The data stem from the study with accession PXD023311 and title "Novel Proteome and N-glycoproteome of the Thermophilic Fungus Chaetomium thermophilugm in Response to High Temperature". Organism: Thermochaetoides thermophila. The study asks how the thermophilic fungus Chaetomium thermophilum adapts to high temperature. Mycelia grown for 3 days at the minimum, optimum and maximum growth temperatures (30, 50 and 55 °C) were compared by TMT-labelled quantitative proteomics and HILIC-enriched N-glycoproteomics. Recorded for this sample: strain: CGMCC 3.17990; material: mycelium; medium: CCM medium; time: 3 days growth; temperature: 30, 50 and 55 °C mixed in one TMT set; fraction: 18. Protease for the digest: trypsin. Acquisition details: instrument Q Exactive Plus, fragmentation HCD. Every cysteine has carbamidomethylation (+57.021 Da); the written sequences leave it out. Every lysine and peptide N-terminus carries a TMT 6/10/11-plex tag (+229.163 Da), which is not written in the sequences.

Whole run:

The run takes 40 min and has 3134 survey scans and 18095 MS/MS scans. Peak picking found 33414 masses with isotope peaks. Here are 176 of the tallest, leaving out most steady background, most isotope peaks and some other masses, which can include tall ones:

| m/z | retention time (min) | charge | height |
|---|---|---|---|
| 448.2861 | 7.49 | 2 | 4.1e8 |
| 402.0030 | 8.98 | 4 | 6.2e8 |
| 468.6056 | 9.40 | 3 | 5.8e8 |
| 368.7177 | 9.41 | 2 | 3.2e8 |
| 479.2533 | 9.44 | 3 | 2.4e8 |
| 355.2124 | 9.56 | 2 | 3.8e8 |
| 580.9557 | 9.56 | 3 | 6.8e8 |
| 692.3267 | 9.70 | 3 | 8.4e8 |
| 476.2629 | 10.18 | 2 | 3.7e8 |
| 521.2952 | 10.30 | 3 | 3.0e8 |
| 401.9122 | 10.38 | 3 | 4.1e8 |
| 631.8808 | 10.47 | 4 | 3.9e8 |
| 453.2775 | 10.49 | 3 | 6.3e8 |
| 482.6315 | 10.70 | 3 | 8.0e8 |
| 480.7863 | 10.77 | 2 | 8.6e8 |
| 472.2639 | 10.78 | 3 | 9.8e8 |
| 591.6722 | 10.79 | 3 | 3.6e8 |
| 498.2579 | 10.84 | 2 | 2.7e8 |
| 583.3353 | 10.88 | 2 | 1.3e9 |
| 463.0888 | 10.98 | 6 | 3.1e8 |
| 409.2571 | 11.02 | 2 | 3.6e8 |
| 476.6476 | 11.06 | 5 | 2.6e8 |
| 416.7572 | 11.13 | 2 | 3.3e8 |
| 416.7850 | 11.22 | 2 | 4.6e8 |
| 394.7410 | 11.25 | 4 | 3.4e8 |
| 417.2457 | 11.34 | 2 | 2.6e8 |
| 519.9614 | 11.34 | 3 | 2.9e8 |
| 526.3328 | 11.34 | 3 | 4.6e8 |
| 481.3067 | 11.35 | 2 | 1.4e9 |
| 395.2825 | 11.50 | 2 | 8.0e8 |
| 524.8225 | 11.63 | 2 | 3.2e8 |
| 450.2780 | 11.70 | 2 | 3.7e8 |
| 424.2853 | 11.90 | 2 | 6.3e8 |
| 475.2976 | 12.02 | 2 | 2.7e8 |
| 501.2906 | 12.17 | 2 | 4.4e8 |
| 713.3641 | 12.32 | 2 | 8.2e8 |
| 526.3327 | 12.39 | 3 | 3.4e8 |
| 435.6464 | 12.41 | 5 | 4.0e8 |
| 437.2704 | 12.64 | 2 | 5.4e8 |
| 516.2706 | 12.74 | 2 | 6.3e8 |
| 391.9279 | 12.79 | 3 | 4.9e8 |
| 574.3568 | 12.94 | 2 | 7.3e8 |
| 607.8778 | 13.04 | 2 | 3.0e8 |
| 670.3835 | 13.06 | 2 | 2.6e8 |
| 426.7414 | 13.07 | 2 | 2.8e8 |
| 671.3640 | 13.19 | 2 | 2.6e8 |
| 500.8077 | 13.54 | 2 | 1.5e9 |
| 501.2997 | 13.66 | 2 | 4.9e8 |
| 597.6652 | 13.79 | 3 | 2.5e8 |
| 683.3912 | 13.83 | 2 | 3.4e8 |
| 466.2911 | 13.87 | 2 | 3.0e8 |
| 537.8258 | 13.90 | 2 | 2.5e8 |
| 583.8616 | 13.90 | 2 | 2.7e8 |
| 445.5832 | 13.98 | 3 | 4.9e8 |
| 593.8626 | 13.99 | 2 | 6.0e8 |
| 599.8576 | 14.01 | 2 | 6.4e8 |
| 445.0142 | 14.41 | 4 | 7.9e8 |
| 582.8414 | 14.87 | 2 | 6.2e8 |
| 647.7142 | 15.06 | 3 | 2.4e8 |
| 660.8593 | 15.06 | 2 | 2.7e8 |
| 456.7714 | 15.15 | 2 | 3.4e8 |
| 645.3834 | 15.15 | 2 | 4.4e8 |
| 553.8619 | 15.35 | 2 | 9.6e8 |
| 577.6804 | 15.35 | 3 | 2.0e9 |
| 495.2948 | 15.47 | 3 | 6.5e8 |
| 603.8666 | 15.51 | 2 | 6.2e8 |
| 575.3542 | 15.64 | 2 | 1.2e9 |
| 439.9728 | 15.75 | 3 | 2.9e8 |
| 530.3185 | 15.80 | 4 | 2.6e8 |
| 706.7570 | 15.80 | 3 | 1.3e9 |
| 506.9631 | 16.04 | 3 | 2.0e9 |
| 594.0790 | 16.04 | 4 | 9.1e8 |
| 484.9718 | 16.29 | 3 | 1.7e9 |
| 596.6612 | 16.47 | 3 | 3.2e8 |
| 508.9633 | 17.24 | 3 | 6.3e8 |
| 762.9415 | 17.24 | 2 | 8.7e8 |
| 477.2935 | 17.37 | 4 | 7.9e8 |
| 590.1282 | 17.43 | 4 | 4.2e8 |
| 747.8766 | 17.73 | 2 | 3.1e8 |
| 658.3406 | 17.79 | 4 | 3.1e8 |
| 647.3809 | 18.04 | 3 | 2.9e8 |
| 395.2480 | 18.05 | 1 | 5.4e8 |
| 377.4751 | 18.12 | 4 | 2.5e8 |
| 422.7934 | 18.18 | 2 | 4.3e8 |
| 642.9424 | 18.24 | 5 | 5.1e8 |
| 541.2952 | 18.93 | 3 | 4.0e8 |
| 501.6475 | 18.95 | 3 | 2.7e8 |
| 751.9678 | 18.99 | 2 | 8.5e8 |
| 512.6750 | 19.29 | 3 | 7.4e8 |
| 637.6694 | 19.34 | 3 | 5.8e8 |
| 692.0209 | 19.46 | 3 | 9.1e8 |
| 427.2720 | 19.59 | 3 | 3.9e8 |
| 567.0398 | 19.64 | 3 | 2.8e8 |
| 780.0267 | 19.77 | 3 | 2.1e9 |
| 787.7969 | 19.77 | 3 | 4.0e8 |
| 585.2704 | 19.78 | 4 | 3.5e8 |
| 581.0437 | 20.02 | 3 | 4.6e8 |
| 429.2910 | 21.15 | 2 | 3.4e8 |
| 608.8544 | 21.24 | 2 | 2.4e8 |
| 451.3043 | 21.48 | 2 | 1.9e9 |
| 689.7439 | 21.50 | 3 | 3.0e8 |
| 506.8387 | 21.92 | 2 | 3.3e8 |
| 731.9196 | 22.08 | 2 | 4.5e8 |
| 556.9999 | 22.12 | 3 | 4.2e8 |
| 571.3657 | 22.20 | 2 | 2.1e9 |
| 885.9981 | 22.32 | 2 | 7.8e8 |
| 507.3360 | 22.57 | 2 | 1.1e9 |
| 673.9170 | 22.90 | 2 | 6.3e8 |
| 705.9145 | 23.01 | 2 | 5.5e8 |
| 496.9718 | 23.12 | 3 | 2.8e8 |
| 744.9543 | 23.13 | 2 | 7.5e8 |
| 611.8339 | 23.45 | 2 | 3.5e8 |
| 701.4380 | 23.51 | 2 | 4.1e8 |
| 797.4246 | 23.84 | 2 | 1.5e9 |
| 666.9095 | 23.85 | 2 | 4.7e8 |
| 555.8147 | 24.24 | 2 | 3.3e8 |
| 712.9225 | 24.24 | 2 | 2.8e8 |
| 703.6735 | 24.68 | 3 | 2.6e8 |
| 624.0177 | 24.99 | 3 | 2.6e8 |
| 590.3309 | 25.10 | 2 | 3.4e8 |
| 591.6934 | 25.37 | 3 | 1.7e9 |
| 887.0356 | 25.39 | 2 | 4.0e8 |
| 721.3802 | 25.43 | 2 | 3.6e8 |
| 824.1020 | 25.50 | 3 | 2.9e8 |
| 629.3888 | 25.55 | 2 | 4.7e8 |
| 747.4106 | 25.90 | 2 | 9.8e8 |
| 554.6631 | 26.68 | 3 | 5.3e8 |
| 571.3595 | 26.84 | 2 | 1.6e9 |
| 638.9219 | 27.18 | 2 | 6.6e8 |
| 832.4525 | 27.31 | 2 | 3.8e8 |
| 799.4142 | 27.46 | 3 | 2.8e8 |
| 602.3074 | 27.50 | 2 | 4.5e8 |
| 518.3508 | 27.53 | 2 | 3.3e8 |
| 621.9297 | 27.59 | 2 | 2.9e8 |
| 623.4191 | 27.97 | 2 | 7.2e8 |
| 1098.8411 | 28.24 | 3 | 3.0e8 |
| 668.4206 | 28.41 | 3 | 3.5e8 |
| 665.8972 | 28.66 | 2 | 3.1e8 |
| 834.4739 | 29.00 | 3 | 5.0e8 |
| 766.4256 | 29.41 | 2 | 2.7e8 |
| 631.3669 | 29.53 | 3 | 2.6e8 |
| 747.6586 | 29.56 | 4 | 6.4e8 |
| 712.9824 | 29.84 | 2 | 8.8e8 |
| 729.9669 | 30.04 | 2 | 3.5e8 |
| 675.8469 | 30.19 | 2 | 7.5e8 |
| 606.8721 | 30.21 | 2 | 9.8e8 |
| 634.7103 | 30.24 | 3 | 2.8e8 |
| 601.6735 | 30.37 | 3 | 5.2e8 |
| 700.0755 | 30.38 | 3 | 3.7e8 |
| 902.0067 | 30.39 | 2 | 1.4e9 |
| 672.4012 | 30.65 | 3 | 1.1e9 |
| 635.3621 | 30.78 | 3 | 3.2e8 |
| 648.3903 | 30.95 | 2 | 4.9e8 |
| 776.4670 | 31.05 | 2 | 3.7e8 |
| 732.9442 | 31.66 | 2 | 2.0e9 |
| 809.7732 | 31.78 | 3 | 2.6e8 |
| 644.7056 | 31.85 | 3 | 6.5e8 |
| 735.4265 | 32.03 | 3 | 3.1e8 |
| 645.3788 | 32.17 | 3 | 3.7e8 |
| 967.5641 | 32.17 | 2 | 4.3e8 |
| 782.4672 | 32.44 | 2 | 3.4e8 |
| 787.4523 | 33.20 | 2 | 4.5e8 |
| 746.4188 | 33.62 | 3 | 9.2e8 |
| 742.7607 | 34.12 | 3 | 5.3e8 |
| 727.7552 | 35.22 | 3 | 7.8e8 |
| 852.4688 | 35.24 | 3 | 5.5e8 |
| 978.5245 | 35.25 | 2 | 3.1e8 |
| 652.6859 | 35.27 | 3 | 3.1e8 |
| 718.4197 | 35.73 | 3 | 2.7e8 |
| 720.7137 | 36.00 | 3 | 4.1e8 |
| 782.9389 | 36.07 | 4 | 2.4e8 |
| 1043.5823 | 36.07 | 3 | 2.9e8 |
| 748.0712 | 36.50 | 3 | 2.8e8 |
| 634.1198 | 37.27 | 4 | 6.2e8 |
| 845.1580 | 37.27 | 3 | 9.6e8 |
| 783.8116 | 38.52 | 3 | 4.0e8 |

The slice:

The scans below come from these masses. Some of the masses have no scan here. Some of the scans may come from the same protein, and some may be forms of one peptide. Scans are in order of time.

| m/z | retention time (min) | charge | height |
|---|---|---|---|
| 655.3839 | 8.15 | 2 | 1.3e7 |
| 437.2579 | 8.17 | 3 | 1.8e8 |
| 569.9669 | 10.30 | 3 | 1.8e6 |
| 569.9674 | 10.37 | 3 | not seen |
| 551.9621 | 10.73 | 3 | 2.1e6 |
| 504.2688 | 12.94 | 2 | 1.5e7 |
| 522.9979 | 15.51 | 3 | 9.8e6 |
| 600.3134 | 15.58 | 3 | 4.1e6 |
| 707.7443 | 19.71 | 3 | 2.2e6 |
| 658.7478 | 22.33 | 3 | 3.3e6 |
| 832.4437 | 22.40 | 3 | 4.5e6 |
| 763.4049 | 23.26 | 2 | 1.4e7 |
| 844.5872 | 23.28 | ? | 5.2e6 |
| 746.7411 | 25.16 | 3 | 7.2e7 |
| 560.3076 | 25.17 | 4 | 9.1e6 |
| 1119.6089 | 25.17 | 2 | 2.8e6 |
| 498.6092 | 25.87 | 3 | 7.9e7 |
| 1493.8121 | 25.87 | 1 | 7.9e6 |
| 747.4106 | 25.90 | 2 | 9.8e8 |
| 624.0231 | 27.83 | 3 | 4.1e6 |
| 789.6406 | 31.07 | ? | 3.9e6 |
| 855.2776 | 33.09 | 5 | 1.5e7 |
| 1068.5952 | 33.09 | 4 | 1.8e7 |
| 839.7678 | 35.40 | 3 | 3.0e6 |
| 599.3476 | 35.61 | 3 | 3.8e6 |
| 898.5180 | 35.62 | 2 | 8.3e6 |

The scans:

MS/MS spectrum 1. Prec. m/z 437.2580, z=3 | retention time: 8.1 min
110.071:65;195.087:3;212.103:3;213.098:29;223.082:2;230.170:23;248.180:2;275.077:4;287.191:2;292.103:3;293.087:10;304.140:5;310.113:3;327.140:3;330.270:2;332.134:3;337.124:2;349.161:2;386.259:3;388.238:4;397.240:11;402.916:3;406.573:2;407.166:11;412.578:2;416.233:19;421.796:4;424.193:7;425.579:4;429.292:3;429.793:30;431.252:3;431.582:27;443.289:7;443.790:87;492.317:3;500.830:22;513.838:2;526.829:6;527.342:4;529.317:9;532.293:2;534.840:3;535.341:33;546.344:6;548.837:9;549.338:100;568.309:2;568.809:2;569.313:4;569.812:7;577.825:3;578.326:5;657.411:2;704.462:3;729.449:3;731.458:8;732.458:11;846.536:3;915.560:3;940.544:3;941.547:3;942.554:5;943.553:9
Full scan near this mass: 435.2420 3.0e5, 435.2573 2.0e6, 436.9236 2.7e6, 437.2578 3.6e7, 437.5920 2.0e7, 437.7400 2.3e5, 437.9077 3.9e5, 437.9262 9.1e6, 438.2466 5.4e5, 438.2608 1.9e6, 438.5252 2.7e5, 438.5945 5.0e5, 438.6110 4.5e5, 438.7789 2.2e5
Matched peaks:
mz,ion
213.098,y2+ +HG
327.140,y3+ +N
424.193,y4+ +P
287.191,b1+ +G
416.233,b2+ +E
529.317,b3+ +I
443.790,b4++ +K
492.317,b5++ +P
549.338,b6++ +N
195.087,y2-H2O+
310.113,y3-NH3+
407.166,y4-NH3+
388.238,a2+
431.252,parent-H2O+++
431.582,parent-NH3+++
212.103,int. PN
349.161,int. PNH
110.071,imm(H)
230.170,whole tag
Suggested sequence: GEIKPNHG, probability 99%

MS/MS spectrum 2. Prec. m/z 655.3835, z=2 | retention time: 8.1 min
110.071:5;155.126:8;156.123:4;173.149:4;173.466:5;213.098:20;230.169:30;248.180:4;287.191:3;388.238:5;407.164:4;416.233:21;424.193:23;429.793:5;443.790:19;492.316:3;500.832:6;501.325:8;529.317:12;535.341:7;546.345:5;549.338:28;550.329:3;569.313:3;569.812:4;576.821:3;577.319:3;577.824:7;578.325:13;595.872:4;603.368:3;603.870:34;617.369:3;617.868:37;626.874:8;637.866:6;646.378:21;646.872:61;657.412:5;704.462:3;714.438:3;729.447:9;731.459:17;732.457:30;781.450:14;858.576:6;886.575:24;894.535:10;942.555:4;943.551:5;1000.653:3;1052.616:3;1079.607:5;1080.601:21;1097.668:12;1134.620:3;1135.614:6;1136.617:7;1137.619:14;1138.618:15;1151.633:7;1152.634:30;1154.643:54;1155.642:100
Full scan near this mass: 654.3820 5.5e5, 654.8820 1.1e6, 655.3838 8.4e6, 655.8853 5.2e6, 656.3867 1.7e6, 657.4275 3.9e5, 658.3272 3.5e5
Same neutral mass as scan 1, in a different charge state and at about the same time. The peaks in common include scan 1's b1+, b2+, b3+, b4++, b5++, b6++, y2+ and y4+.
Matched peaks:
mz,ion
213.098,y2+ +HG
424.193,y4+ +PN
781.450,y5+ +K
894.535,y6+ +I
287.191,b1+ +G
416.233,b2+ +E
529.317,b3+ +I
886.575,b4+ +K
443.790,b4++
492.316,b5++ +P
1097.668,b6+ +N
549.338,b6++
617.868,b7++ +H
407.164,y4-NH3+
388.238,a2+
501.325,a3+
858.576,a4+
646.378,parent-H2O++
646.872,parent-NH3++
110.071,imm(H)
230.169,whole tag
Suggested sequence: GEIKPNHG, probability 99%

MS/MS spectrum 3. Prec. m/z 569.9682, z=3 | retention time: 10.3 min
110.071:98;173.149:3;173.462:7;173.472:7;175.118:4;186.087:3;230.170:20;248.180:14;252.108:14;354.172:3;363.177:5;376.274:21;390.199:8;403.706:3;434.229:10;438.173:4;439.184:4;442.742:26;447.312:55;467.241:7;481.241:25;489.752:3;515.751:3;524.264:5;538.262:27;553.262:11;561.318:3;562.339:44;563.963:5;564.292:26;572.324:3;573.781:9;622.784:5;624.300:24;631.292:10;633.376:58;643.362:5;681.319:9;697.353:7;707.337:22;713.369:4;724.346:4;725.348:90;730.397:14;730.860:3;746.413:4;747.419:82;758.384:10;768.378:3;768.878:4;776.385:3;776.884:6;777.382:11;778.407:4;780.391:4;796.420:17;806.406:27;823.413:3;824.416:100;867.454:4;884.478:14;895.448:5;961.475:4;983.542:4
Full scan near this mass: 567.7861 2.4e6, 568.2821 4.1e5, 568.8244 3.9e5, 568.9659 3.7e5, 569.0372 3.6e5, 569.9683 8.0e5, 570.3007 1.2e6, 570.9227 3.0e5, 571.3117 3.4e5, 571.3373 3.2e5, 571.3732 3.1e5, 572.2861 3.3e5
Matched peaks:
mz,ion
376.274,y1+ +K
447.312,y2+ +A
562.339,y3+ +D
633.376,y4+ +A
747.419,y5+ +N
884.478,y6+ +H
442.742,y6++
983.542,y7+ +V
390.199,b1+ +C
553.262,b2+ +Y
624.300,b3+ +A
725.348,b4+ +T
824.416,b5+ +V
961.475,b6+ +H
481.241,b6++
538.262,b7++ +N
573.781,b8++ +A
631.292,b9++ +D
730.397,y5-NH3+
867.454,y6-NH3+
434.229,y6-NH3++
707.337,b4-H2O+
806.406,b5-H2O+
622.784,b9-NH3++
697.353,a4+
796.420,a5+
563.963,parent-H2O+++
564.292,parent-NH3+++
186.087,int. NA
252.108,int. HN
438.173,int. HNAD
110.071,imm(H)
230.170,whole tag
Suggested sequence: CYATVHNADAK, probability 99%

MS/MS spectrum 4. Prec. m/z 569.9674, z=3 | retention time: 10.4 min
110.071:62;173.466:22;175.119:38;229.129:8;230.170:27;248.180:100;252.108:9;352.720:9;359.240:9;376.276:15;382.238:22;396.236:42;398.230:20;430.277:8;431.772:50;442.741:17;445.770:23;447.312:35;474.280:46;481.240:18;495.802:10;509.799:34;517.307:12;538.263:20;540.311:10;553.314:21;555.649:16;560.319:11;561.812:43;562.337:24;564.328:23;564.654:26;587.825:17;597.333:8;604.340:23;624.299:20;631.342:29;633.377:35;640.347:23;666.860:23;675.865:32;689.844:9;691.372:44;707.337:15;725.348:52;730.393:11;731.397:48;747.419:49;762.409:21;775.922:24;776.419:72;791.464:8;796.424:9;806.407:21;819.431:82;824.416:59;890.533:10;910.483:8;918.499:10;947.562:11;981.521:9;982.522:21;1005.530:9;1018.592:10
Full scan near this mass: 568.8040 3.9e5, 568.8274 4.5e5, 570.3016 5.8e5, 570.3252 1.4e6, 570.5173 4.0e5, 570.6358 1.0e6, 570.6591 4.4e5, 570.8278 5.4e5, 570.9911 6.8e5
Same precursor as scan 3 and at about the same time. Recurring here: scan 3's b6++, b7++, y1+, y2+, y3+, y4+, y5+ and y6++.
Matched peaks:
mz,ion
376.276,y1+ +K
447.312,y2+ +A
562.337,y3+ +D
633.377,y4+ +A
747.419,y5+ +N
442.741,y6++ +H
624.299,b3+ +CYA
725.348,b4+ +T
824.416,b5+ +V
481.240,b6++ +H
538.263,b7++ +N
730.393,y5-NH3+
707.337,b4-H2O+
806.407,b5-H2O+
796.424,a5+
110.071,imm(H)
230.170,whole tag
Suggested sequence: CYATVHNADAK, probability 99%

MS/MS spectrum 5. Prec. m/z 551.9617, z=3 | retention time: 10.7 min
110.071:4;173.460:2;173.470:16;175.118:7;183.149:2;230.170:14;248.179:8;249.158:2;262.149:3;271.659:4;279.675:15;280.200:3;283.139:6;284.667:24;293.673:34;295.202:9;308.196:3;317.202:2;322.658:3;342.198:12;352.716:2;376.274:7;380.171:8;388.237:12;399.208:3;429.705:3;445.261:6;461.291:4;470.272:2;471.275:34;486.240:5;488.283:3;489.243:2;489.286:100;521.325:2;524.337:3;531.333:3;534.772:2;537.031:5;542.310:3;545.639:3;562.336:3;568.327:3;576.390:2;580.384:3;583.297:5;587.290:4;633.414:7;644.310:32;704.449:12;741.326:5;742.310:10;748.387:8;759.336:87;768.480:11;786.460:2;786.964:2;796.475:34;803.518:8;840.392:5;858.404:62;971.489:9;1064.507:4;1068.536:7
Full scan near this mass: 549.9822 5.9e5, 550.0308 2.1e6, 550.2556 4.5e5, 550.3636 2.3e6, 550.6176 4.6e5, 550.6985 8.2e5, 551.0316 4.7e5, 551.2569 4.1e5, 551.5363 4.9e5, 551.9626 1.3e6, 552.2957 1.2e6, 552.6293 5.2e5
Matched peaks:
mz,ion
175.118,y1+ +R
262.149,y2+ +S
399.208,y3+ +H
486.240,y4+ +S
587.290,y5+ +T
644.310,y6+ +G
322.658,y6++
759.336,y7+ +N[Deamidated]
380.171,y7++
858.404,y8+ +V
429.705,y8++
971.489,y9+ +I
1068.536,y10+ +P
534.772,y10++
583.297,y11++ +P
317.202,b1+ +S
388.237,b2+ +A
489.286,b3+ +T
796.475,b6+ +PPI
741.326,y7-H2O+
742.310,y7-NH3+
840.392,y8-H2O+
471.275,b3-H2O+
568.327,b4-H2O+
461.291,a3+
768.480,a6+
308.196,int. PPI
110.071,imm(H)
230.170,whole tag
Suggested sequence: SATPPIVN[Deamidated]GTSHSR, probability 99%

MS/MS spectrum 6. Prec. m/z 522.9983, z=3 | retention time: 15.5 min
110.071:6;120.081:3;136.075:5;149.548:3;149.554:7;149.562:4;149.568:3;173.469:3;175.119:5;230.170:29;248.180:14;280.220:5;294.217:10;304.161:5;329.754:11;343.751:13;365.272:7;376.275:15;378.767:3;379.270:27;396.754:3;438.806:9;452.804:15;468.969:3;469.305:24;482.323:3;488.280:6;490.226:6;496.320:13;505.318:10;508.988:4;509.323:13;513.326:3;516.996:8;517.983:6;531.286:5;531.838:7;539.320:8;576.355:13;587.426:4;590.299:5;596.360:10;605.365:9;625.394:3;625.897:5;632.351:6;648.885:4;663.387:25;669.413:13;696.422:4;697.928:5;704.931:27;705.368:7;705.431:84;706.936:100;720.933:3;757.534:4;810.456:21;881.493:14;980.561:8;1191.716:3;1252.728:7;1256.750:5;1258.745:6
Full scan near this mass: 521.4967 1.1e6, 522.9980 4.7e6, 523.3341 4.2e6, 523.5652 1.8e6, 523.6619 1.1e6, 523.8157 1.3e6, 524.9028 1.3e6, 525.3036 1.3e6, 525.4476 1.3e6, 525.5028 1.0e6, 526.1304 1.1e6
Matched peaks:
mz,ion
376.275,y1+ +K
505.318,y2+ +E
576.355,y3+ +A
663.387,y4+ +S
810.456,y5+ +F
881.493,y6+ +A
980.561,y7+ +V
587.426,b1+ +K
294.217,b1++
343.751,b2++ +V
757.534,b3+ +A
379.270,b3++
452.804,b4++ +F
496.320,b5++ +S
531.838,b6++ +A
1191.716,b7+ +E
596.360,b7++
516.996,parent-H2O+++
120.081,imm(F)
230.170,whole tag
Suggested sequence: KVAFSAEK, probability 99%

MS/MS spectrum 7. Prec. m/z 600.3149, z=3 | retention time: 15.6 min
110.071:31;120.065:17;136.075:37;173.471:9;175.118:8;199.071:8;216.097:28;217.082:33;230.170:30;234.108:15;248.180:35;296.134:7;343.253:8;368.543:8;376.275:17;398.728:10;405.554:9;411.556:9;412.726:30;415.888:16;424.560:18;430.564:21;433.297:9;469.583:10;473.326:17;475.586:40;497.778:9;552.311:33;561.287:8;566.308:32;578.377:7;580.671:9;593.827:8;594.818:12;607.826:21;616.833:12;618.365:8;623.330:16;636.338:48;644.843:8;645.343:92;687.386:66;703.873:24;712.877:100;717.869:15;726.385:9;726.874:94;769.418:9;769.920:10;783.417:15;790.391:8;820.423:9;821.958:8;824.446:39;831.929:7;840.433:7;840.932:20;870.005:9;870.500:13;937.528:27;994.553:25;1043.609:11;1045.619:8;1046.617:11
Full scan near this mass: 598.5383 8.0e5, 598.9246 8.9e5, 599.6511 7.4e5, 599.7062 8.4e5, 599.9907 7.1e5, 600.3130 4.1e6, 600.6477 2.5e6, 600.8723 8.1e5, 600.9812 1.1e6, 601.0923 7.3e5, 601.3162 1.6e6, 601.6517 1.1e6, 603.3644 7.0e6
Matched peaks:
mz,ion
120.065,y1+ +T
234.108,y2+ +N
343.253,b1+ +L
687.386,b4+ +QTD
824.446,b5+ +H
412.726,b5++
937.528,b6+ +I
994.553,b7+ +G
497.778,b7++
566.308,b8++ +H
616.833,b9++ +T
645.343,b10++ +G
726.874,b11++ +Y
783.417,b12++ +I
840.433,b13++ +N
216.097,y2-H2O+
217.082,y2-NH3+
607.826,b9-H2O++
636.338,b10-H2O++
717.869,b11-H2O++
831.929,b13-NH3++
296.134,int. GHT
110.071,imm(H)
136.075,imm(Y)
230.170,whole tag
Suggested sequence: LQTDHIGHTGYINT, probability 99%

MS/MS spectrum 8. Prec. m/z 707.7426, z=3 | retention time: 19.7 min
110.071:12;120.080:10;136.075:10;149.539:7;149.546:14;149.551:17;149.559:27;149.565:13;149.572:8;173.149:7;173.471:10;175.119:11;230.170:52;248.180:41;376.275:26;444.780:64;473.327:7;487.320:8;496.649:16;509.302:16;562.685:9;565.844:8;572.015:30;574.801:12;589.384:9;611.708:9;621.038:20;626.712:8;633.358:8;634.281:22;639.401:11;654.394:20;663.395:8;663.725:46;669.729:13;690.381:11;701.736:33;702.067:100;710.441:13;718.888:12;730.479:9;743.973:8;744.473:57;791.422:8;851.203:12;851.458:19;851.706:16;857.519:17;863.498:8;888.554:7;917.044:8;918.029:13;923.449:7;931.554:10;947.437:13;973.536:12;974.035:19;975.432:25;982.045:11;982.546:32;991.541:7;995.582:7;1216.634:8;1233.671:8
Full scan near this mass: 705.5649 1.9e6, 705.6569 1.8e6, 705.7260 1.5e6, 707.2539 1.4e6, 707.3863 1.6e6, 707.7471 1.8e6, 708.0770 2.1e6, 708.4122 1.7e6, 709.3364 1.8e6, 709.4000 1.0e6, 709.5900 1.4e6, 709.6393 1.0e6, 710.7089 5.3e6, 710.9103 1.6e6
Matched peaks:
mz,ion
634.281,y5+
991.541,y6+ +K
1233.671,y8+ +EL
888.554,b4+
444.780,b4++
509.302,b5++ +E
565.844,b6++ +L
744.473,b7++ +K
857.519,b9++ +PE
973.536,y6-H2O+
1216.634,y8-NH3+
701.736,parent-H2O+++
702.067,parent-NH3+++
120.080,imm(F)
230.170,whole tag
Suggested sequence: SKVDELKPEFQN, probability 65% or anything else, probability 35%

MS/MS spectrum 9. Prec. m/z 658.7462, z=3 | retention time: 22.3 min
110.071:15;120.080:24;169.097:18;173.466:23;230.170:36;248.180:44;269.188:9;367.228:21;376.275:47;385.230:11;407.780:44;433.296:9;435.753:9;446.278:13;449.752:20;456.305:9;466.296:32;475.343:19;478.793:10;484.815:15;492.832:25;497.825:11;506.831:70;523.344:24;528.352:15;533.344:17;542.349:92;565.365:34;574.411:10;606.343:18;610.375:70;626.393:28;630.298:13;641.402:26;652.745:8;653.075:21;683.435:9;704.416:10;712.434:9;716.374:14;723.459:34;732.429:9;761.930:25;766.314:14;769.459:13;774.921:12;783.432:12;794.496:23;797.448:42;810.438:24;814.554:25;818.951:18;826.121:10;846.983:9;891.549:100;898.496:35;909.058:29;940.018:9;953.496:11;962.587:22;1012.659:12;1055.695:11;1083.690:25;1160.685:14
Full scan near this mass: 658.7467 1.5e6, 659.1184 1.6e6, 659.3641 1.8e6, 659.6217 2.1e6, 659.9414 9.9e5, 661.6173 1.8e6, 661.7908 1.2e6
Matched peaks:
mz,ion
376.275,y1+ +K
523.344,y2+ +F
610.375,y3+ +S
723.459,y4+ +I
794.496,y5+ +A
891.549,y6+ +P
446.278,y6++
962.587,y7+ +A
1160.685,y9+ +PT
814.554,b3+ +KLN
407.780,b3++
456.305,b4++ +P
1012.659,b5+ +T
506.831,b5++
1083.690,b6+ +A
542.349,b6++
626.393,b8++ +PA
497.825,b5-H2O++
533.344,b6-H2O++
1055.695,a6+
652.745,parent-H2O+++
653.075,parent-NH3+++
169.097,int. AP
120.080,imm(F)
230.170,whole tag
Suggested sequence: KLNPTAPAISFK, probability 99%

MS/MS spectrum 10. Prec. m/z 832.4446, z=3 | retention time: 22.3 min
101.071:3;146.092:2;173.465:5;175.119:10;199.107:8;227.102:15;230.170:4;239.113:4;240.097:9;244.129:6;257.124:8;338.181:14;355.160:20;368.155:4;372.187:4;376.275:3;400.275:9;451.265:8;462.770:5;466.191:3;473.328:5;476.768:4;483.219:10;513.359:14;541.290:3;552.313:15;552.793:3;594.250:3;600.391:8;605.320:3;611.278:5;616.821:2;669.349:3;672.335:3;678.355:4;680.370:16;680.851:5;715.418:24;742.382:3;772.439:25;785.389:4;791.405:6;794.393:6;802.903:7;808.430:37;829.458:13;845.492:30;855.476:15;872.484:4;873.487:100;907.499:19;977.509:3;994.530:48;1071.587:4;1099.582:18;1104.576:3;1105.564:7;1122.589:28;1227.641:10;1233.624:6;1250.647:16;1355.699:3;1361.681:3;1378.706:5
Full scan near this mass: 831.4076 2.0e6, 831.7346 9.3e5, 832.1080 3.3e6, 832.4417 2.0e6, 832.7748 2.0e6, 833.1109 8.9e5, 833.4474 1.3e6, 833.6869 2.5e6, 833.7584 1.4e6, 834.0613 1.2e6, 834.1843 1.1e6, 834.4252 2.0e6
Matched peaks: none made
Suggested sequence: unassigned

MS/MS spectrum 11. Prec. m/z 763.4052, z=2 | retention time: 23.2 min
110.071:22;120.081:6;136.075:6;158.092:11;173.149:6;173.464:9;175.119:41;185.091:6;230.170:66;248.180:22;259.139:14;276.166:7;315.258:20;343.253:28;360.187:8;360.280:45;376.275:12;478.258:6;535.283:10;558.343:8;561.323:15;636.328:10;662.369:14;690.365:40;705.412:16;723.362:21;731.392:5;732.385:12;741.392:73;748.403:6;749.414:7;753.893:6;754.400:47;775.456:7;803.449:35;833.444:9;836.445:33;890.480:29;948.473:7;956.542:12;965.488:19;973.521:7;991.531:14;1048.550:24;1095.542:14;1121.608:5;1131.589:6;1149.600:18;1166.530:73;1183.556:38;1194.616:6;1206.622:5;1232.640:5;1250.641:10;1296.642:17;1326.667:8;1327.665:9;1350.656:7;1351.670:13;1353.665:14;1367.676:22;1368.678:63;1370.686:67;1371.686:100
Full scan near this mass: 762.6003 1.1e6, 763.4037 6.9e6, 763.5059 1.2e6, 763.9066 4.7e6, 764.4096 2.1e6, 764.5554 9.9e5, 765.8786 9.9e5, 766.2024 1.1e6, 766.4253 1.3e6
Matched peaks:
mz,ion
175.119,y1+ +R
276.166,y2+ +T
478.258,y4+ +TT
535.283,y5+ +G
636.328,y6+ +T
723.362,y7+ +S
836.445,y8+ +L
965.488,y9+ +E
1183.556,y10+ +W[Dioxidation]
343.253,b1+ +L
561.323,b2+ +W[Dioxidation]
690.365,b3+ +E
803.449,b4+ +L
890.480,b5+ +S
991.531,b6+ +T
1048.550,b7+ +G
1149.600,b8+ +T
1250.641,b9+ +T
158.092,y1-NH3+
259.139,y2-NH3+
360.187,y3-NH3+
1166.530,y10-NH3+
973.521,b6-H2O+
1131.589,b8-H2O+
1232.640,b9-H2O+
315.258,a1+
662.369,a3+
775.456,a4+
1121.608,a8+
754.400,parent-H2O++
230.170,whole tag
Suggested sequence: LW[Dioxidation]ELSTGTTTR, probability 90%

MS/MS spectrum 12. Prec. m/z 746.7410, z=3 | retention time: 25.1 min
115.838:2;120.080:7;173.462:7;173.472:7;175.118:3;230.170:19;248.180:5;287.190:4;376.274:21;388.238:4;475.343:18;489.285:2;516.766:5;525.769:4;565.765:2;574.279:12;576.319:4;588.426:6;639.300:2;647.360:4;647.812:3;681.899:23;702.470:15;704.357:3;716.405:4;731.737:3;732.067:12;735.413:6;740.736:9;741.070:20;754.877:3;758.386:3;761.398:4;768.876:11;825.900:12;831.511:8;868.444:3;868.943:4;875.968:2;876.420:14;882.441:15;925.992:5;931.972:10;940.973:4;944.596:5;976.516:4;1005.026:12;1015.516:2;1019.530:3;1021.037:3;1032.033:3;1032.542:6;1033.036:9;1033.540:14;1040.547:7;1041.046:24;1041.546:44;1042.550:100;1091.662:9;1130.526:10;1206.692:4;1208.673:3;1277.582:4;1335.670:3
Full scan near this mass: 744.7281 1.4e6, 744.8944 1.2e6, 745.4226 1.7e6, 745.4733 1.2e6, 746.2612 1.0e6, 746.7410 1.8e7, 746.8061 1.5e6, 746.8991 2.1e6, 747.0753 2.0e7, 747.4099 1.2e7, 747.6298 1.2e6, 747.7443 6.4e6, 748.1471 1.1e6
Matched peaks:
mz,ion
376.274,y1+ +K
475.343,y2+ +V
588.426,y3+ +I
702.470,y4+ +N
831.511,y5+ +E
944.596,y6+ +L
1091.662,y7+ +F
1206.692,y8+ +D
681.899,y9++ +R
925.992,y14++
976.516,y15++ +T
287.190,b1+ +G
388.238,b2+ +T
489.285,b3+ +T
576.319,b4+ +S
647.360,b5+ +A
761.398,b6+ +N
876.420,b7+ +D
516.766,b8++ +R
574.279,b9++ +D
647.812,b10++ +F
704.357,b11++ +L
768.876,b12++ +E
825.900,b13++ +N
882.441,b14++ +I
931.972,b15++ +V
1130.526,b9-NH3+
565.765,b9-NH3++
1277.582,b10-NH3+
639.300,b10-NH3++
740.736,parent-H2O+++
741.070,parent-NH3+++
120.080,imm(F)
230.170,whole tag
Suggested sequence: GTTSANDRDFLENIVK, probability 99%

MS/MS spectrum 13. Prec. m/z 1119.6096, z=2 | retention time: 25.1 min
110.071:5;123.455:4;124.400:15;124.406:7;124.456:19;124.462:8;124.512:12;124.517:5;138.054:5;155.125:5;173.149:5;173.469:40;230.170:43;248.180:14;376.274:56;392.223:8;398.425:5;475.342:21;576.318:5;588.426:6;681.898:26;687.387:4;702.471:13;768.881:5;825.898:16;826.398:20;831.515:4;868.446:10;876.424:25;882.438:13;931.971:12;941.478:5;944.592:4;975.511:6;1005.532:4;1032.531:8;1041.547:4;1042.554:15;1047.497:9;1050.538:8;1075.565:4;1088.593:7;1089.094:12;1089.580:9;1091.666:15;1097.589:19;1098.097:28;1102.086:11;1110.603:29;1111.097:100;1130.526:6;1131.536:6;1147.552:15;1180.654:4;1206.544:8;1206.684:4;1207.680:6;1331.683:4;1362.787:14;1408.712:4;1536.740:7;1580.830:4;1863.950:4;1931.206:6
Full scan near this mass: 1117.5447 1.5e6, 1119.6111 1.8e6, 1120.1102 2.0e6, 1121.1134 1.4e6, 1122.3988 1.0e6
The same neutral mass as scan 12, at another charge and at about the same time. Shared peaks include that scan's y2+, y3+, y4+, y5+, y6+, y7+, y8+ and y9++.
Matched peaks:
mz,ion
376.274,y1+ +K
475.342,y2+ +V
588.426,y3+ +I
702.471,y4+ +N
831.515,y5+ +E
944.592,y6+ +L
1091.666,y7+ +F
1206.684,y8+ +D
1362.787,y9+ +R
681.898,y9++
576.318,b4+
876.424,b7+ +AND
1032.531,b8+ +R
1147.552,b9+ +D
1536.740,b12+ +FLE
768.881,b12++
825.898,b13++ +N
882.438,b14++ +I
931.971,b15++ +V
1130.526,b9-NH3+
1110.603,parent-H2O++
1111.097,parent-NH3++
230.170,whole tag
826.398,b13++ isotope
1131.536,b9-NH3+ isotope
Suggested sequence: GTTSANDRDFLENIVK, probability 99%

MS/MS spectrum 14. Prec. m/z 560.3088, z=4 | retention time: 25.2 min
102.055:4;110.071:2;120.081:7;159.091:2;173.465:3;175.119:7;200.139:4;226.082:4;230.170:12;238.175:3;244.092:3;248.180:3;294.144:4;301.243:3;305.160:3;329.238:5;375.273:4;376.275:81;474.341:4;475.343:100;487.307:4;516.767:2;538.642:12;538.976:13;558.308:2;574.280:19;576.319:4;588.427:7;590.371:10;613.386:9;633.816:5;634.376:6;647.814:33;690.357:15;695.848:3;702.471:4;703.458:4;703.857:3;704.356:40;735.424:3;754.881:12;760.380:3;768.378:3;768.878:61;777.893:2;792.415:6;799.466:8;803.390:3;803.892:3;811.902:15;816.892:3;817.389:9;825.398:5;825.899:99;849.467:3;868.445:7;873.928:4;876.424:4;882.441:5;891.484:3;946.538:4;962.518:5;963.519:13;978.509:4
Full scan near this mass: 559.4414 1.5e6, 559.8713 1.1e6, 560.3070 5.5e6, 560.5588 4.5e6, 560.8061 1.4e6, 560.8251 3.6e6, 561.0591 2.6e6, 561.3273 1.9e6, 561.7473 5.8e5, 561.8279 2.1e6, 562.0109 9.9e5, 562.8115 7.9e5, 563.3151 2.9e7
The same neutral mass as scan 13, in a different charge state and at about the same time. Shared peaks include scan 13's b7+, b12++, b13++, b14++, y1+, y2+, y3+ and y4+.
Matched peaks:
mz,ion
376.275,y1+ +K
475.343,y2+ +V
238.175,y2++
588.427,y3+ +I
702.471,y4+ +N
576.319,b4+
876.424,b7+ +AND
516.767,b8++ +R
574.280,b9++ +D
647.814,b10++ +F
704.356,b11++ +L
768.878,b12++ +E
825.899,b13++ +N
882.441,b14++ +I
558.308,b4-H2O+
695.848,b11-NH3++
816.892,b13-H2O++
817.389,b13-NH3++
873.928,b14-NH3++
226.082,int. EN-H2O
244.092,int. EN
102.055,imm(E)
120.081,imm(F)
230.170,whole tag
Suggested sequence: GTTSANDRDFLENIVK, probability 99%

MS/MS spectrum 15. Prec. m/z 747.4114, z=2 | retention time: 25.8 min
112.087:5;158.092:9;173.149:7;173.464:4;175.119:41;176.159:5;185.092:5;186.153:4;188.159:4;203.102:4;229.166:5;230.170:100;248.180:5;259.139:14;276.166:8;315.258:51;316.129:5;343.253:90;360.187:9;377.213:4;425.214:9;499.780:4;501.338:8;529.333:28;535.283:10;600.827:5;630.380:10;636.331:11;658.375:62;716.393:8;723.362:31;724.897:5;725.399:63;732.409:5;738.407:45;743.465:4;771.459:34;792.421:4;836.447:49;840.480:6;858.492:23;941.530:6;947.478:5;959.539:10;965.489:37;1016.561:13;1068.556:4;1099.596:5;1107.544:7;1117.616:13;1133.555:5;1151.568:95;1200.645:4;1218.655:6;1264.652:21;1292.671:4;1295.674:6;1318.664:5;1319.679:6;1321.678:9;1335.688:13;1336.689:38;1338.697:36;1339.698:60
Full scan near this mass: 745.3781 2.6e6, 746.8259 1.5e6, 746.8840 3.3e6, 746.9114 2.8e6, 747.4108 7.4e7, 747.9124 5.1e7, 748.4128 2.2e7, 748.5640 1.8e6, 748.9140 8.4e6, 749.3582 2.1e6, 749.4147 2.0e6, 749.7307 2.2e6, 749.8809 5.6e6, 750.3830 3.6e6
Against scan 11, this peptide measures about 31.99 Da lighter. Recurring here: that scan's b1+, y1+, y2+, y5+, y6+, y7+, y8+ and y9+. Moved by the same mass: scan 11's b2+ to 529.333, b3+ to 658.375, b4+ to 771.459, b5+ to 858.492, b6+ to 959.539.
Matched peaks:
mz,ion
175.119,y1+ +R
276.166,y2+ +T
377.213,y3+ +T
535.283,y5+ +GT
636.331,y6+ +T
723.362,y7+ +S
836.447,y8+ +L
965.489,y9+ +E
1151.568,y10+ +W
343.253,b1+ +L
529.333,b2+ +W
658.375,b3+ +E
771.459,b4+ +L
858.492,b5+ +S
959.539,b6+ +T
1016.561,b7+ +G
1117.616,b8+ +T
1218.655,b9+ +T
158.092,y1-NH3+
259.139,y2-NH3+
360.187,y3-NH3+
947.478,y9-H2O+
1133.555,y10-H2O+
840.480,b5-H2O+
941.530,b6-H2O+
1099.596,b8-H2O+
1200.645,b9-H2O+
315.258,a1+
501.338,a2+
630.380,a3+
743.465,a4+
738.407,parent-H2O++
185.092,int. TT-H2O
203.102,int. TT
316.129,int. WE
112.087,imm(R-NH3)
230.170,whole tag
Suggested sequence: LWELSTGTTTR, probability 99%

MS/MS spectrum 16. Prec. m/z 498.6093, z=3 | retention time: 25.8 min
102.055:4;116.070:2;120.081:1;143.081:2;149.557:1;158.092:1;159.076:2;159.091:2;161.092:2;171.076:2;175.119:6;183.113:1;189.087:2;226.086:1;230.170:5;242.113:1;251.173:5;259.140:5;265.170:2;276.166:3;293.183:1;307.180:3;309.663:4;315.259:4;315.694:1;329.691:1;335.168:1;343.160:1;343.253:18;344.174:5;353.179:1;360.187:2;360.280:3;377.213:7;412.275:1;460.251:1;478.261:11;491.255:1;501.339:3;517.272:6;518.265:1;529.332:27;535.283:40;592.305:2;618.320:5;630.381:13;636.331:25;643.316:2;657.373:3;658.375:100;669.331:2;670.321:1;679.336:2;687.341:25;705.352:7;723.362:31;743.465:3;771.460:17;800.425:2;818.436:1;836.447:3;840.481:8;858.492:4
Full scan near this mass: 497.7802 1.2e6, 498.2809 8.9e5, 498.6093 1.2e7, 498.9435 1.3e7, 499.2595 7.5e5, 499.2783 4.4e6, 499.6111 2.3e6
The same neutral mass as scan 15, at another charge and at about the same time. Recurring here: that scan's b5+, y1+, y2+, y3+, y5+, y6+, y7+ and y8+.
Matched peaks:
mz,ion
175.119,y1+ +R
276.166,y2+ +T
377.213,y3+ +T
478.261,y4+ +T
535.283,y5+ +G
636.331,y6+ +T
723.362,y7+ +S
836.447,y8+ +L
343.253,b1+ +L
529.332,b2+ +W
658.375,b3+ +E
771.460,b4+ +L
858.492,b5+ +S
158.092,y1-NH3+
259.140,y2-NH3+
360.187,y3-NH3+
460.251,y4-H2O+
517.272,y5-H2O+
618.320,y6-H2O+
309.663,y6-H2O++
705.352,y7-H2O+
353.179,y7-H2O++
818.436,y8-H2O+
840.481,b5-H2O+
315.259,a1+
501.339,a2+
630.381,a3+
743.465,a4+
159.076,int. TG
161.092,int. ST-CO
171.076,int. ST-H2O
189.087,int. ST
102.055,imm(E)
159.091,imm(W)
230.170,whole tag
Suggested sequence: LWELSTGTTTR, probability 99%

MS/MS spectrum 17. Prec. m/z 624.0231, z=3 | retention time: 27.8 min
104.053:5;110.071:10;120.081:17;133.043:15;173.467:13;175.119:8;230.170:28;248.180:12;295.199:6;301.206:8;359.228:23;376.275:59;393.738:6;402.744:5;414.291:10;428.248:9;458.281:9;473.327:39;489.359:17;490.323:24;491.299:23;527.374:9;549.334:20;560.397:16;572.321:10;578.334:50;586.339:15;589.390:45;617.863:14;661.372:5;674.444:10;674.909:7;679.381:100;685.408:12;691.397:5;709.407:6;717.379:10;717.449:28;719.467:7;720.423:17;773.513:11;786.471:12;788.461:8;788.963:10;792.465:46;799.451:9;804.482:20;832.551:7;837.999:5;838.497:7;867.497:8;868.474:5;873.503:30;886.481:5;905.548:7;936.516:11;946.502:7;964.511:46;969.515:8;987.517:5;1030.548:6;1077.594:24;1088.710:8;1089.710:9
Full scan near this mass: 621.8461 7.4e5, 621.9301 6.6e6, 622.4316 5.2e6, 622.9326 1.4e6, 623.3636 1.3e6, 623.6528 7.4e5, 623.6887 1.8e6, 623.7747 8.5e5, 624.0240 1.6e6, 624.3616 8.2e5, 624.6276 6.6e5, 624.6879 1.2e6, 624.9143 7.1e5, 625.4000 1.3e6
Matched peaks:
mz,ion
376.275,y1+ +K
491.299,y2+ +D
578.334,y3+ +S
679.381,y4+ +T
792.465,y5+ +I
905.548,y6+ +I
490.323,b2+ +FL
589.390,b3+ +V
717.449,b4+ +Q
804.482,b5+ +S
964.511,b6+ +C
1077.594,b7+ +I
661.372,y4-H2O+
786.471,b5-H2O+
946.502,b6-H2O+
936.516,a6+
428.248,int. LVQS
120.081,imm(F)
133.043,imm(C(cam))
230.170,whole tag
Suggested sequence: FLVQSCIITSDK via the M+1 peak, probability 99%

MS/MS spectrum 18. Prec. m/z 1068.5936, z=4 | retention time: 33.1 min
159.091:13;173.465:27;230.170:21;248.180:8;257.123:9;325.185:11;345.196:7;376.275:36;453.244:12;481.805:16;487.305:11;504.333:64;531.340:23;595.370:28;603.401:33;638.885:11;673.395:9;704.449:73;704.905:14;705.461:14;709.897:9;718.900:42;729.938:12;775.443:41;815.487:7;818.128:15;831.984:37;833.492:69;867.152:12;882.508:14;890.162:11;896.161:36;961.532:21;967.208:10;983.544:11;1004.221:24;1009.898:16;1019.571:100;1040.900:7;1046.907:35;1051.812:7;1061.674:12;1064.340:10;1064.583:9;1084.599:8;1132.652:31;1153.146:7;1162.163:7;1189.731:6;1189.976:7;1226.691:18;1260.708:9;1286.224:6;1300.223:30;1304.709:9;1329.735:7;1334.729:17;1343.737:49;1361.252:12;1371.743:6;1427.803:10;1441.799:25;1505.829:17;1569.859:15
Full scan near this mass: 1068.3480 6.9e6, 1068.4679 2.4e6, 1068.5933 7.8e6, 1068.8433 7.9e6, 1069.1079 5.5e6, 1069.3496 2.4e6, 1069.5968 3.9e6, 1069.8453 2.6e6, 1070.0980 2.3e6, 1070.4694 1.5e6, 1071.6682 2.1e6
Matched peaks:
mz,ion
376.275,y1+ +K
504.333,y2+ +Q
603.401,y3+ +V
704.449,y4+ +T
833.492,y5+ +E
1019.571,y6+ +W
1132.652,y7+ +I
1260.708,y8+ +Q
1153.146,y15++
1304.709,y18++ +TSD
1361.252,y19++ +I
345.196,b1+ +D
481.805,b4++ +KFL
1061.674,b5+ +V
531.340,b5++
1189.731,b6+ +Q
595.370,b6++
638.885,b7++ +S
718.900,b8++ +C
775.443,b9++ +I
831.984,b10++ +I
882.508,b11++ +T
983.544,b13++ +SD
1162.163,b14++ +K
1226.691,b15++ +E
818.128,b15+++
1300.223,b16++ +F
867.152,b16+++
1343.737,b17++ +S
896.161,b17+++
1441.799,b19++ +PV
961.532,b19+++
1505.829,b20++ +Q
1004.221,b20+++
1569.859,b21++ +Q
1046.907,b21+++
1084.599,b22+++ +I
487.305,y2-NH3+
815.487,y5-H2O+
1371.743,y9-NH3+
709.897,b8-H2O++
1334.729,b17-H2O++
257.123,int. QQ
325.185,int. PVQ
453.244,int. PVQQ
159.091,imm(W)
230.170,whole tag
Suggested sequence: DKFLVQSCIITSDKEFSPVQQIWETVQK via the M+1 peak, probability 99%

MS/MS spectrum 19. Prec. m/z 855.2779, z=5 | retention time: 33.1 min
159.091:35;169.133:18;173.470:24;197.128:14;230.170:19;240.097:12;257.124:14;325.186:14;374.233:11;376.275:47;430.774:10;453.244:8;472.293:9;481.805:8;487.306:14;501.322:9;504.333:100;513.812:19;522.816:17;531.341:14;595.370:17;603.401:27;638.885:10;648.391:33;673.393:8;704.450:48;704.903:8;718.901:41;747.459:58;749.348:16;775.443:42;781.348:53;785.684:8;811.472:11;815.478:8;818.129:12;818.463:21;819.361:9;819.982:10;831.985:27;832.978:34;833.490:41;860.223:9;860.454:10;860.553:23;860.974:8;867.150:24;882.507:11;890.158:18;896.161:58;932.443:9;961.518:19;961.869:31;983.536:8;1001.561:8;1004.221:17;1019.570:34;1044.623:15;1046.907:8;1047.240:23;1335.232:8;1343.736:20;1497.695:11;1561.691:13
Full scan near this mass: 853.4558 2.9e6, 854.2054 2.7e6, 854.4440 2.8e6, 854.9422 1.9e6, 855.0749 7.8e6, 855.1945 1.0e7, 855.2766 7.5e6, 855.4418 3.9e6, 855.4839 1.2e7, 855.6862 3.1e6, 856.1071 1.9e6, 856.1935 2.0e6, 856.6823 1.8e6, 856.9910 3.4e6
Matched peaks:
mz,ion
376.275,y1+ +K
504.333,y2+ +Q
603.401,y3+ +V
704.450,y4+ +T
833.490,y5+ +E
1019.570,y6+ +W
481.805,b4++
531.341,b5++ +V
595.370,b6++ +Q
638.885,b7++ +S
718.901,b8++ +C
775.443,b9++ +I
831.985,b10++ +I
882.507,b11++ +T
983.536,b13++ +SD
818.129,b15+++ +KE
867.150,b16+++ +F
1343.736,b17++ +S
896.161,b17+++
1004.221,b20+++ +PVQ
1046.907,b21+++ +Q
487.306,y2-NH3+
815.478,y5-H2O+
1001.561,y6-H2O+
1335.232,b17-NH3++
169.133,int. PV-CO
197.128,int. PV
257.124,int. QQ
325.186,int. PVQ
453.244,int. PVQQ
159.091,imm(W)
230.170,whole tag
818.463,b15+++ isotope
1047.240,b21+++ isotope
Suggested sequence: DKFLVQSCIITSDKEFSPVQQIWETVQK via the M+2 peak, probability 95%

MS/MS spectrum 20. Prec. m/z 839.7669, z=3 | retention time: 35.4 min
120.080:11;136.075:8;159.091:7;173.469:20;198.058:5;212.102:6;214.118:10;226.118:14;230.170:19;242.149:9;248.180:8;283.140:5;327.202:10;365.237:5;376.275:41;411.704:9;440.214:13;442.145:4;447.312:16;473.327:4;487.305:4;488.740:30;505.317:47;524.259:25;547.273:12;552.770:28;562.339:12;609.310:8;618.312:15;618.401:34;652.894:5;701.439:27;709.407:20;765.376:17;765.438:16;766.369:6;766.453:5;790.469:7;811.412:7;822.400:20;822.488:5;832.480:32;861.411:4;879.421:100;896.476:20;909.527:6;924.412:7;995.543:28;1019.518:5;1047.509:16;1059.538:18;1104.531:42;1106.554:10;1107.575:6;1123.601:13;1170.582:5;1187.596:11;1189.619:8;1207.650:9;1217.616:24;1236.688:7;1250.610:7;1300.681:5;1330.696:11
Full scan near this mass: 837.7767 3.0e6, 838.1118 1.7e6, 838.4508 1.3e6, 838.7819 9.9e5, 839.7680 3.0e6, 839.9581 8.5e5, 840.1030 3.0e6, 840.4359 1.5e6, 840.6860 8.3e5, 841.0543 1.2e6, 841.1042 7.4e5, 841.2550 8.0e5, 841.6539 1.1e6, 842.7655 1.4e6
Matched peaks:
mz,ion
376.275,y1+ +K
505.317,y2+ +E
618.401,y3+ +I
765.438,y4+ +M[Oxidation]
896.476,y5+ +M
1059.538,y6+ +Y
1187.596,y7+ +Q
1300.681,y8+ +L
547.273,b3+ +MAD
618.312,b4+ +A
765.376,b5+ +F
822.400,b6+ +G
879.421,b7+ +G
1047.509,b9+ +PA
1104.531,b10+ +G
1217.616,b11+ +L
1330.696,b12+ +L
487.305,y2-H2O+
701.439,y4-CH4SO+
832.480,y5-CH4SO+
995.543,y6-CH4SO+
1123.601,y7-CH4SO+
1236.688,y8-CH4SO+
861.411,b7-H2O+
1019.518,a9+
1189.619,a11+
212.102,int. GGP
226.118,int. GPA
242.149,int. LQ
283.140,int. GGPA
442.145,int. YMM[Oxidation]
120.080,imm(F)
136.075,imm(Y)
230.170,whole tag
Suggested sequence: MADAFGGPAGLLQYMM[Oxidation]IEK, probability 95%

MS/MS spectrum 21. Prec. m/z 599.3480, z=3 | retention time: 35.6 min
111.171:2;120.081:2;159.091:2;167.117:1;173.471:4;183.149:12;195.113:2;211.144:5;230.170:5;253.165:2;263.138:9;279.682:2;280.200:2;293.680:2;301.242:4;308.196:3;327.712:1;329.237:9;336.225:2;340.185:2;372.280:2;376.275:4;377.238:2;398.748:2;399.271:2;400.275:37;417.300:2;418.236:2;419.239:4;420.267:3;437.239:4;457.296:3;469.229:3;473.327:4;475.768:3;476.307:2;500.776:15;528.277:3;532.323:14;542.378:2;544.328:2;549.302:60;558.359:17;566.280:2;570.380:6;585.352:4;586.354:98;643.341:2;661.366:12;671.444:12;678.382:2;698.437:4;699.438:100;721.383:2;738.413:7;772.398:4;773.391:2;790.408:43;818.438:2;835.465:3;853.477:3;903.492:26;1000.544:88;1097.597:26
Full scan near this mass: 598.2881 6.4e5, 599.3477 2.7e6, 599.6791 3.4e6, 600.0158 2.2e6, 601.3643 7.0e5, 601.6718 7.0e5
Matched peaks:
mz,ion
263.138,y2+ +PF
419.239,y3+ +R
532.323,y4+ +L
661.366,y5+ +E
790.408,y6+ +E
903.492,y7+ +I
1000.544,y8+ +P
500.776,y8++
1097.597,y9+ +P
549.302,y9++
329.237,b1+ +V
400.275,b2+ +A
586.354,b3+ +W
699.438,b4+ +L
772.398,y6-H2O+
301.242,a1+
372.280,a2+
558.359,a3+
671.444,a4+
167.117,int. PP-CO
183.149,int. LP-CO
195.113,int. PP
211.144,int. LP
308.196,int. LPP
340.185,int. PIE
437.239,int. PPIE
469.229,int. PIEE
528.277,int. EELR
566.280,int. PPIEE
738.413,int. PIEELR
120.081,imm(F)
159.091,imm(W)
230.170,whole tag
Suggested sequence: VAWLPPIEELRPF, probability 99%

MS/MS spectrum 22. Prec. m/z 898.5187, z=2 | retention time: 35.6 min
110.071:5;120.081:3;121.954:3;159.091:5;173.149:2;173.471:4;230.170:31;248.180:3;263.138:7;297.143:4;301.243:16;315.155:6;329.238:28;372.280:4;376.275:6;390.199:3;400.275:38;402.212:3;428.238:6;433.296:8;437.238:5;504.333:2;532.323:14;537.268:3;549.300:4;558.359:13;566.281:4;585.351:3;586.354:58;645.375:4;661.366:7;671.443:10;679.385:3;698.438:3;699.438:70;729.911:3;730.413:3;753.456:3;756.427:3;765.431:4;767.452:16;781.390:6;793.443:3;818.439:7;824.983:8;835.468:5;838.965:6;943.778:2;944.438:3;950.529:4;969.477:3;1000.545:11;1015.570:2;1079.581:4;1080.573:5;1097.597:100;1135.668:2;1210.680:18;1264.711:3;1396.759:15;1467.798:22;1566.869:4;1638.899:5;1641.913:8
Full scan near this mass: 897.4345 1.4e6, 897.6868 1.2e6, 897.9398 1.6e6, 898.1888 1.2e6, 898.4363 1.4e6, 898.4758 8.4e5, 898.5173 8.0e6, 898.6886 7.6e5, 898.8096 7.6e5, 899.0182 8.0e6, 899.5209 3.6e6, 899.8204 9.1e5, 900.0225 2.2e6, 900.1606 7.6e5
Same neutral mass as scan 21, at another charge and at about the same time. Recurring here: scan 21's b3+, b4+, y2+, y4+, y5+, y8+, y9+ and y9++.
Matched peaks:
mz,ion
263.138,y2+ +PF
532.323,y4+ +LR
661.366,y5+ +E
1000.545,y8+ +PIE
1097.597,y9+ +P
549.300,y9++
1210.680,y10+ +L
1396.759,y11+ +W
1467.798,y12+ +A
329.238,b1+ +V
400.275,b2+ +A
586.354,b3+ +W
699.438,b4+ +L
1135.668,b8+
1264.711,b9+ +E
767.452,b11++ +LR
402.212,y3-NH3+
1079.581,y9-H2O+
1080.573,y9-NH3+
301.243,a1+
372.280,a2+
558.359,a3+
671.443,a4+
437.238,int. PPIE
566.281,int. PPIEE
120.081,imm(F)
159.091,imm(W)
230.170,whole tag
Suggested sequence: VAWLPPIEELRPF, probability 99%

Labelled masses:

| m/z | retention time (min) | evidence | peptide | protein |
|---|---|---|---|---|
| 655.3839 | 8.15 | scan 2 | GEIKPNHG | Band 7 domain-containing protein (G0S372) |
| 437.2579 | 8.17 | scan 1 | GEIKPNHG | Band 7 domain-containing protein (G0S372) |
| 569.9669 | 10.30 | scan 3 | CYATVHNADAK | Band 7 domain-containing protein (G0S372) |
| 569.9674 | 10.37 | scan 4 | CYATVHNADAK | Band 7 domain-containing protein (G0S372) |
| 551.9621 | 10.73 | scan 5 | SATPPIVN[Deamidated]GTSHSR | F-box domain-containing protein (G0S9P2) |
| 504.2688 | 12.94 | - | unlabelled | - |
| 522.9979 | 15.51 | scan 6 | KVAFSAEK | Putative VAMP-associated protein (G0SEG6) |
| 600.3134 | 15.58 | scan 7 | LQTDHIGHTGYINT | Putative guanine nucleotide-binding protein (G0S9U0) |
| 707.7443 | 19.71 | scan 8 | SKVDELKPEFQN (uncertain) | Putative guanine nucleotide-binding protein (G0S9U0), if the peptide is right |
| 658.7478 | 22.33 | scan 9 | KLNPTAPAISFK | F-box domain-containing protein (G0S9P2) |
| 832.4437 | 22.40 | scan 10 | unlabelled | - |
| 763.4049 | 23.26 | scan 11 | LW[Dioxidation]ELSTGTTTR | Putative guanine nucleotide-binding protein (G0S9U0) |
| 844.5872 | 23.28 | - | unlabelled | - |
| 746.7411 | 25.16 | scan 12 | GTTSANDRDFLENIVK | Band 7 domain-containing protein (G0S372) |
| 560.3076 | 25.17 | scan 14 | GTTSANDRDFLENIVK | Band 7 domain-containing protein (G0S372) |
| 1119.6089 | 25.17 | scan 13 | GTTSANDRDFLENIVK | Band 7 domain-containing protein (G0S372) |
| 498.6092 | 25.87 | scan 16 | LWELSTGTTTR | Putative guanine nucleotide-binding protein (G0S9U0) |
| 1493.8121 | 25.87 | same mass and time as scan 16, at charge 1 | LWELSTGTTTR | Putative guanine nucleotide-binding protein (G0S9U0) |
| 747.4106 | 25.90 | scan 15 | LWELSTGTTTR | Putative guanine nucleotide-binding protein (G0S9U0) |
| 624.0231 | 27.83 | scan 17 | FLVQSCIITSDK via the M+1 peak | Putative VAMP-associated protein (G0SEG6) |
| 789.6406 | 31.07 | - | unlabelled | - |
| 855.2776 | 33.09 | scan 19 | DKFLVQSCIITSDKEFSPVQQIWETVQK via the M+2 peak | Putative VAMP-associated protein (G0SEG6) |
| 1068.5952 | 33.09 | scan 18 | DKFLVQSCIITSDKEFSPVQQIWETVQK via the M+1 peak | Putative VAMP-associated protein (G0SEG6) |
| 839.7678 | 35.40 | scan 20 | MADAFGGPAGLLQYMM[Oxidation]IEK | Band 7 domain-containing protein (G0S372) |
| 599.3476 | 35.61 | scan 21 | VAWLPPIEELRPF | Putative VAMP-associated protein (G0SEG6) |
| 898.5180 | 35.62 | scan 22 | VAWLPPIEELRPF | Putative VAMP-associated protein (G0SEG6) |

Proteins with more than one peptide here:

- Scans 1, 2, 3, 4, 12, 13, 14 and 20: 4 peptides of Band 7 domain-containing protein (CTHT_0019930, G0S372, Chaetomium thermophilum). These scans cover residues 127-142, 437-447, 468-486 and 575-582 of its 582 residues.
- Scans 5 and 9: 2 peptides of F-box domain-containing protein (CTHT_0046600, G0S9P2, Chaetomium thermophilum). These scans cover residues 102-113 and 528-541 of its 716 residues.
- Scans 6, 17, 18, 19, 21 and 22: 4 peptides of Putative VAMP-associated protein (CTHT_0063680, G0SEG6, Chaetomium thermophilum). These scans cover residues 82-109, 119-131 and 233-240 of its 285 residues.
- Scans 7, 11, 15 and 16: 2 peptides of Putative guanine nucleotide-binding protein (CTHT_0047160, G0S9U0, Chaetomium thermophilum). These scans cover residues 89-99 and 184-197 of its 316 residues. Scan 8 may belong here too.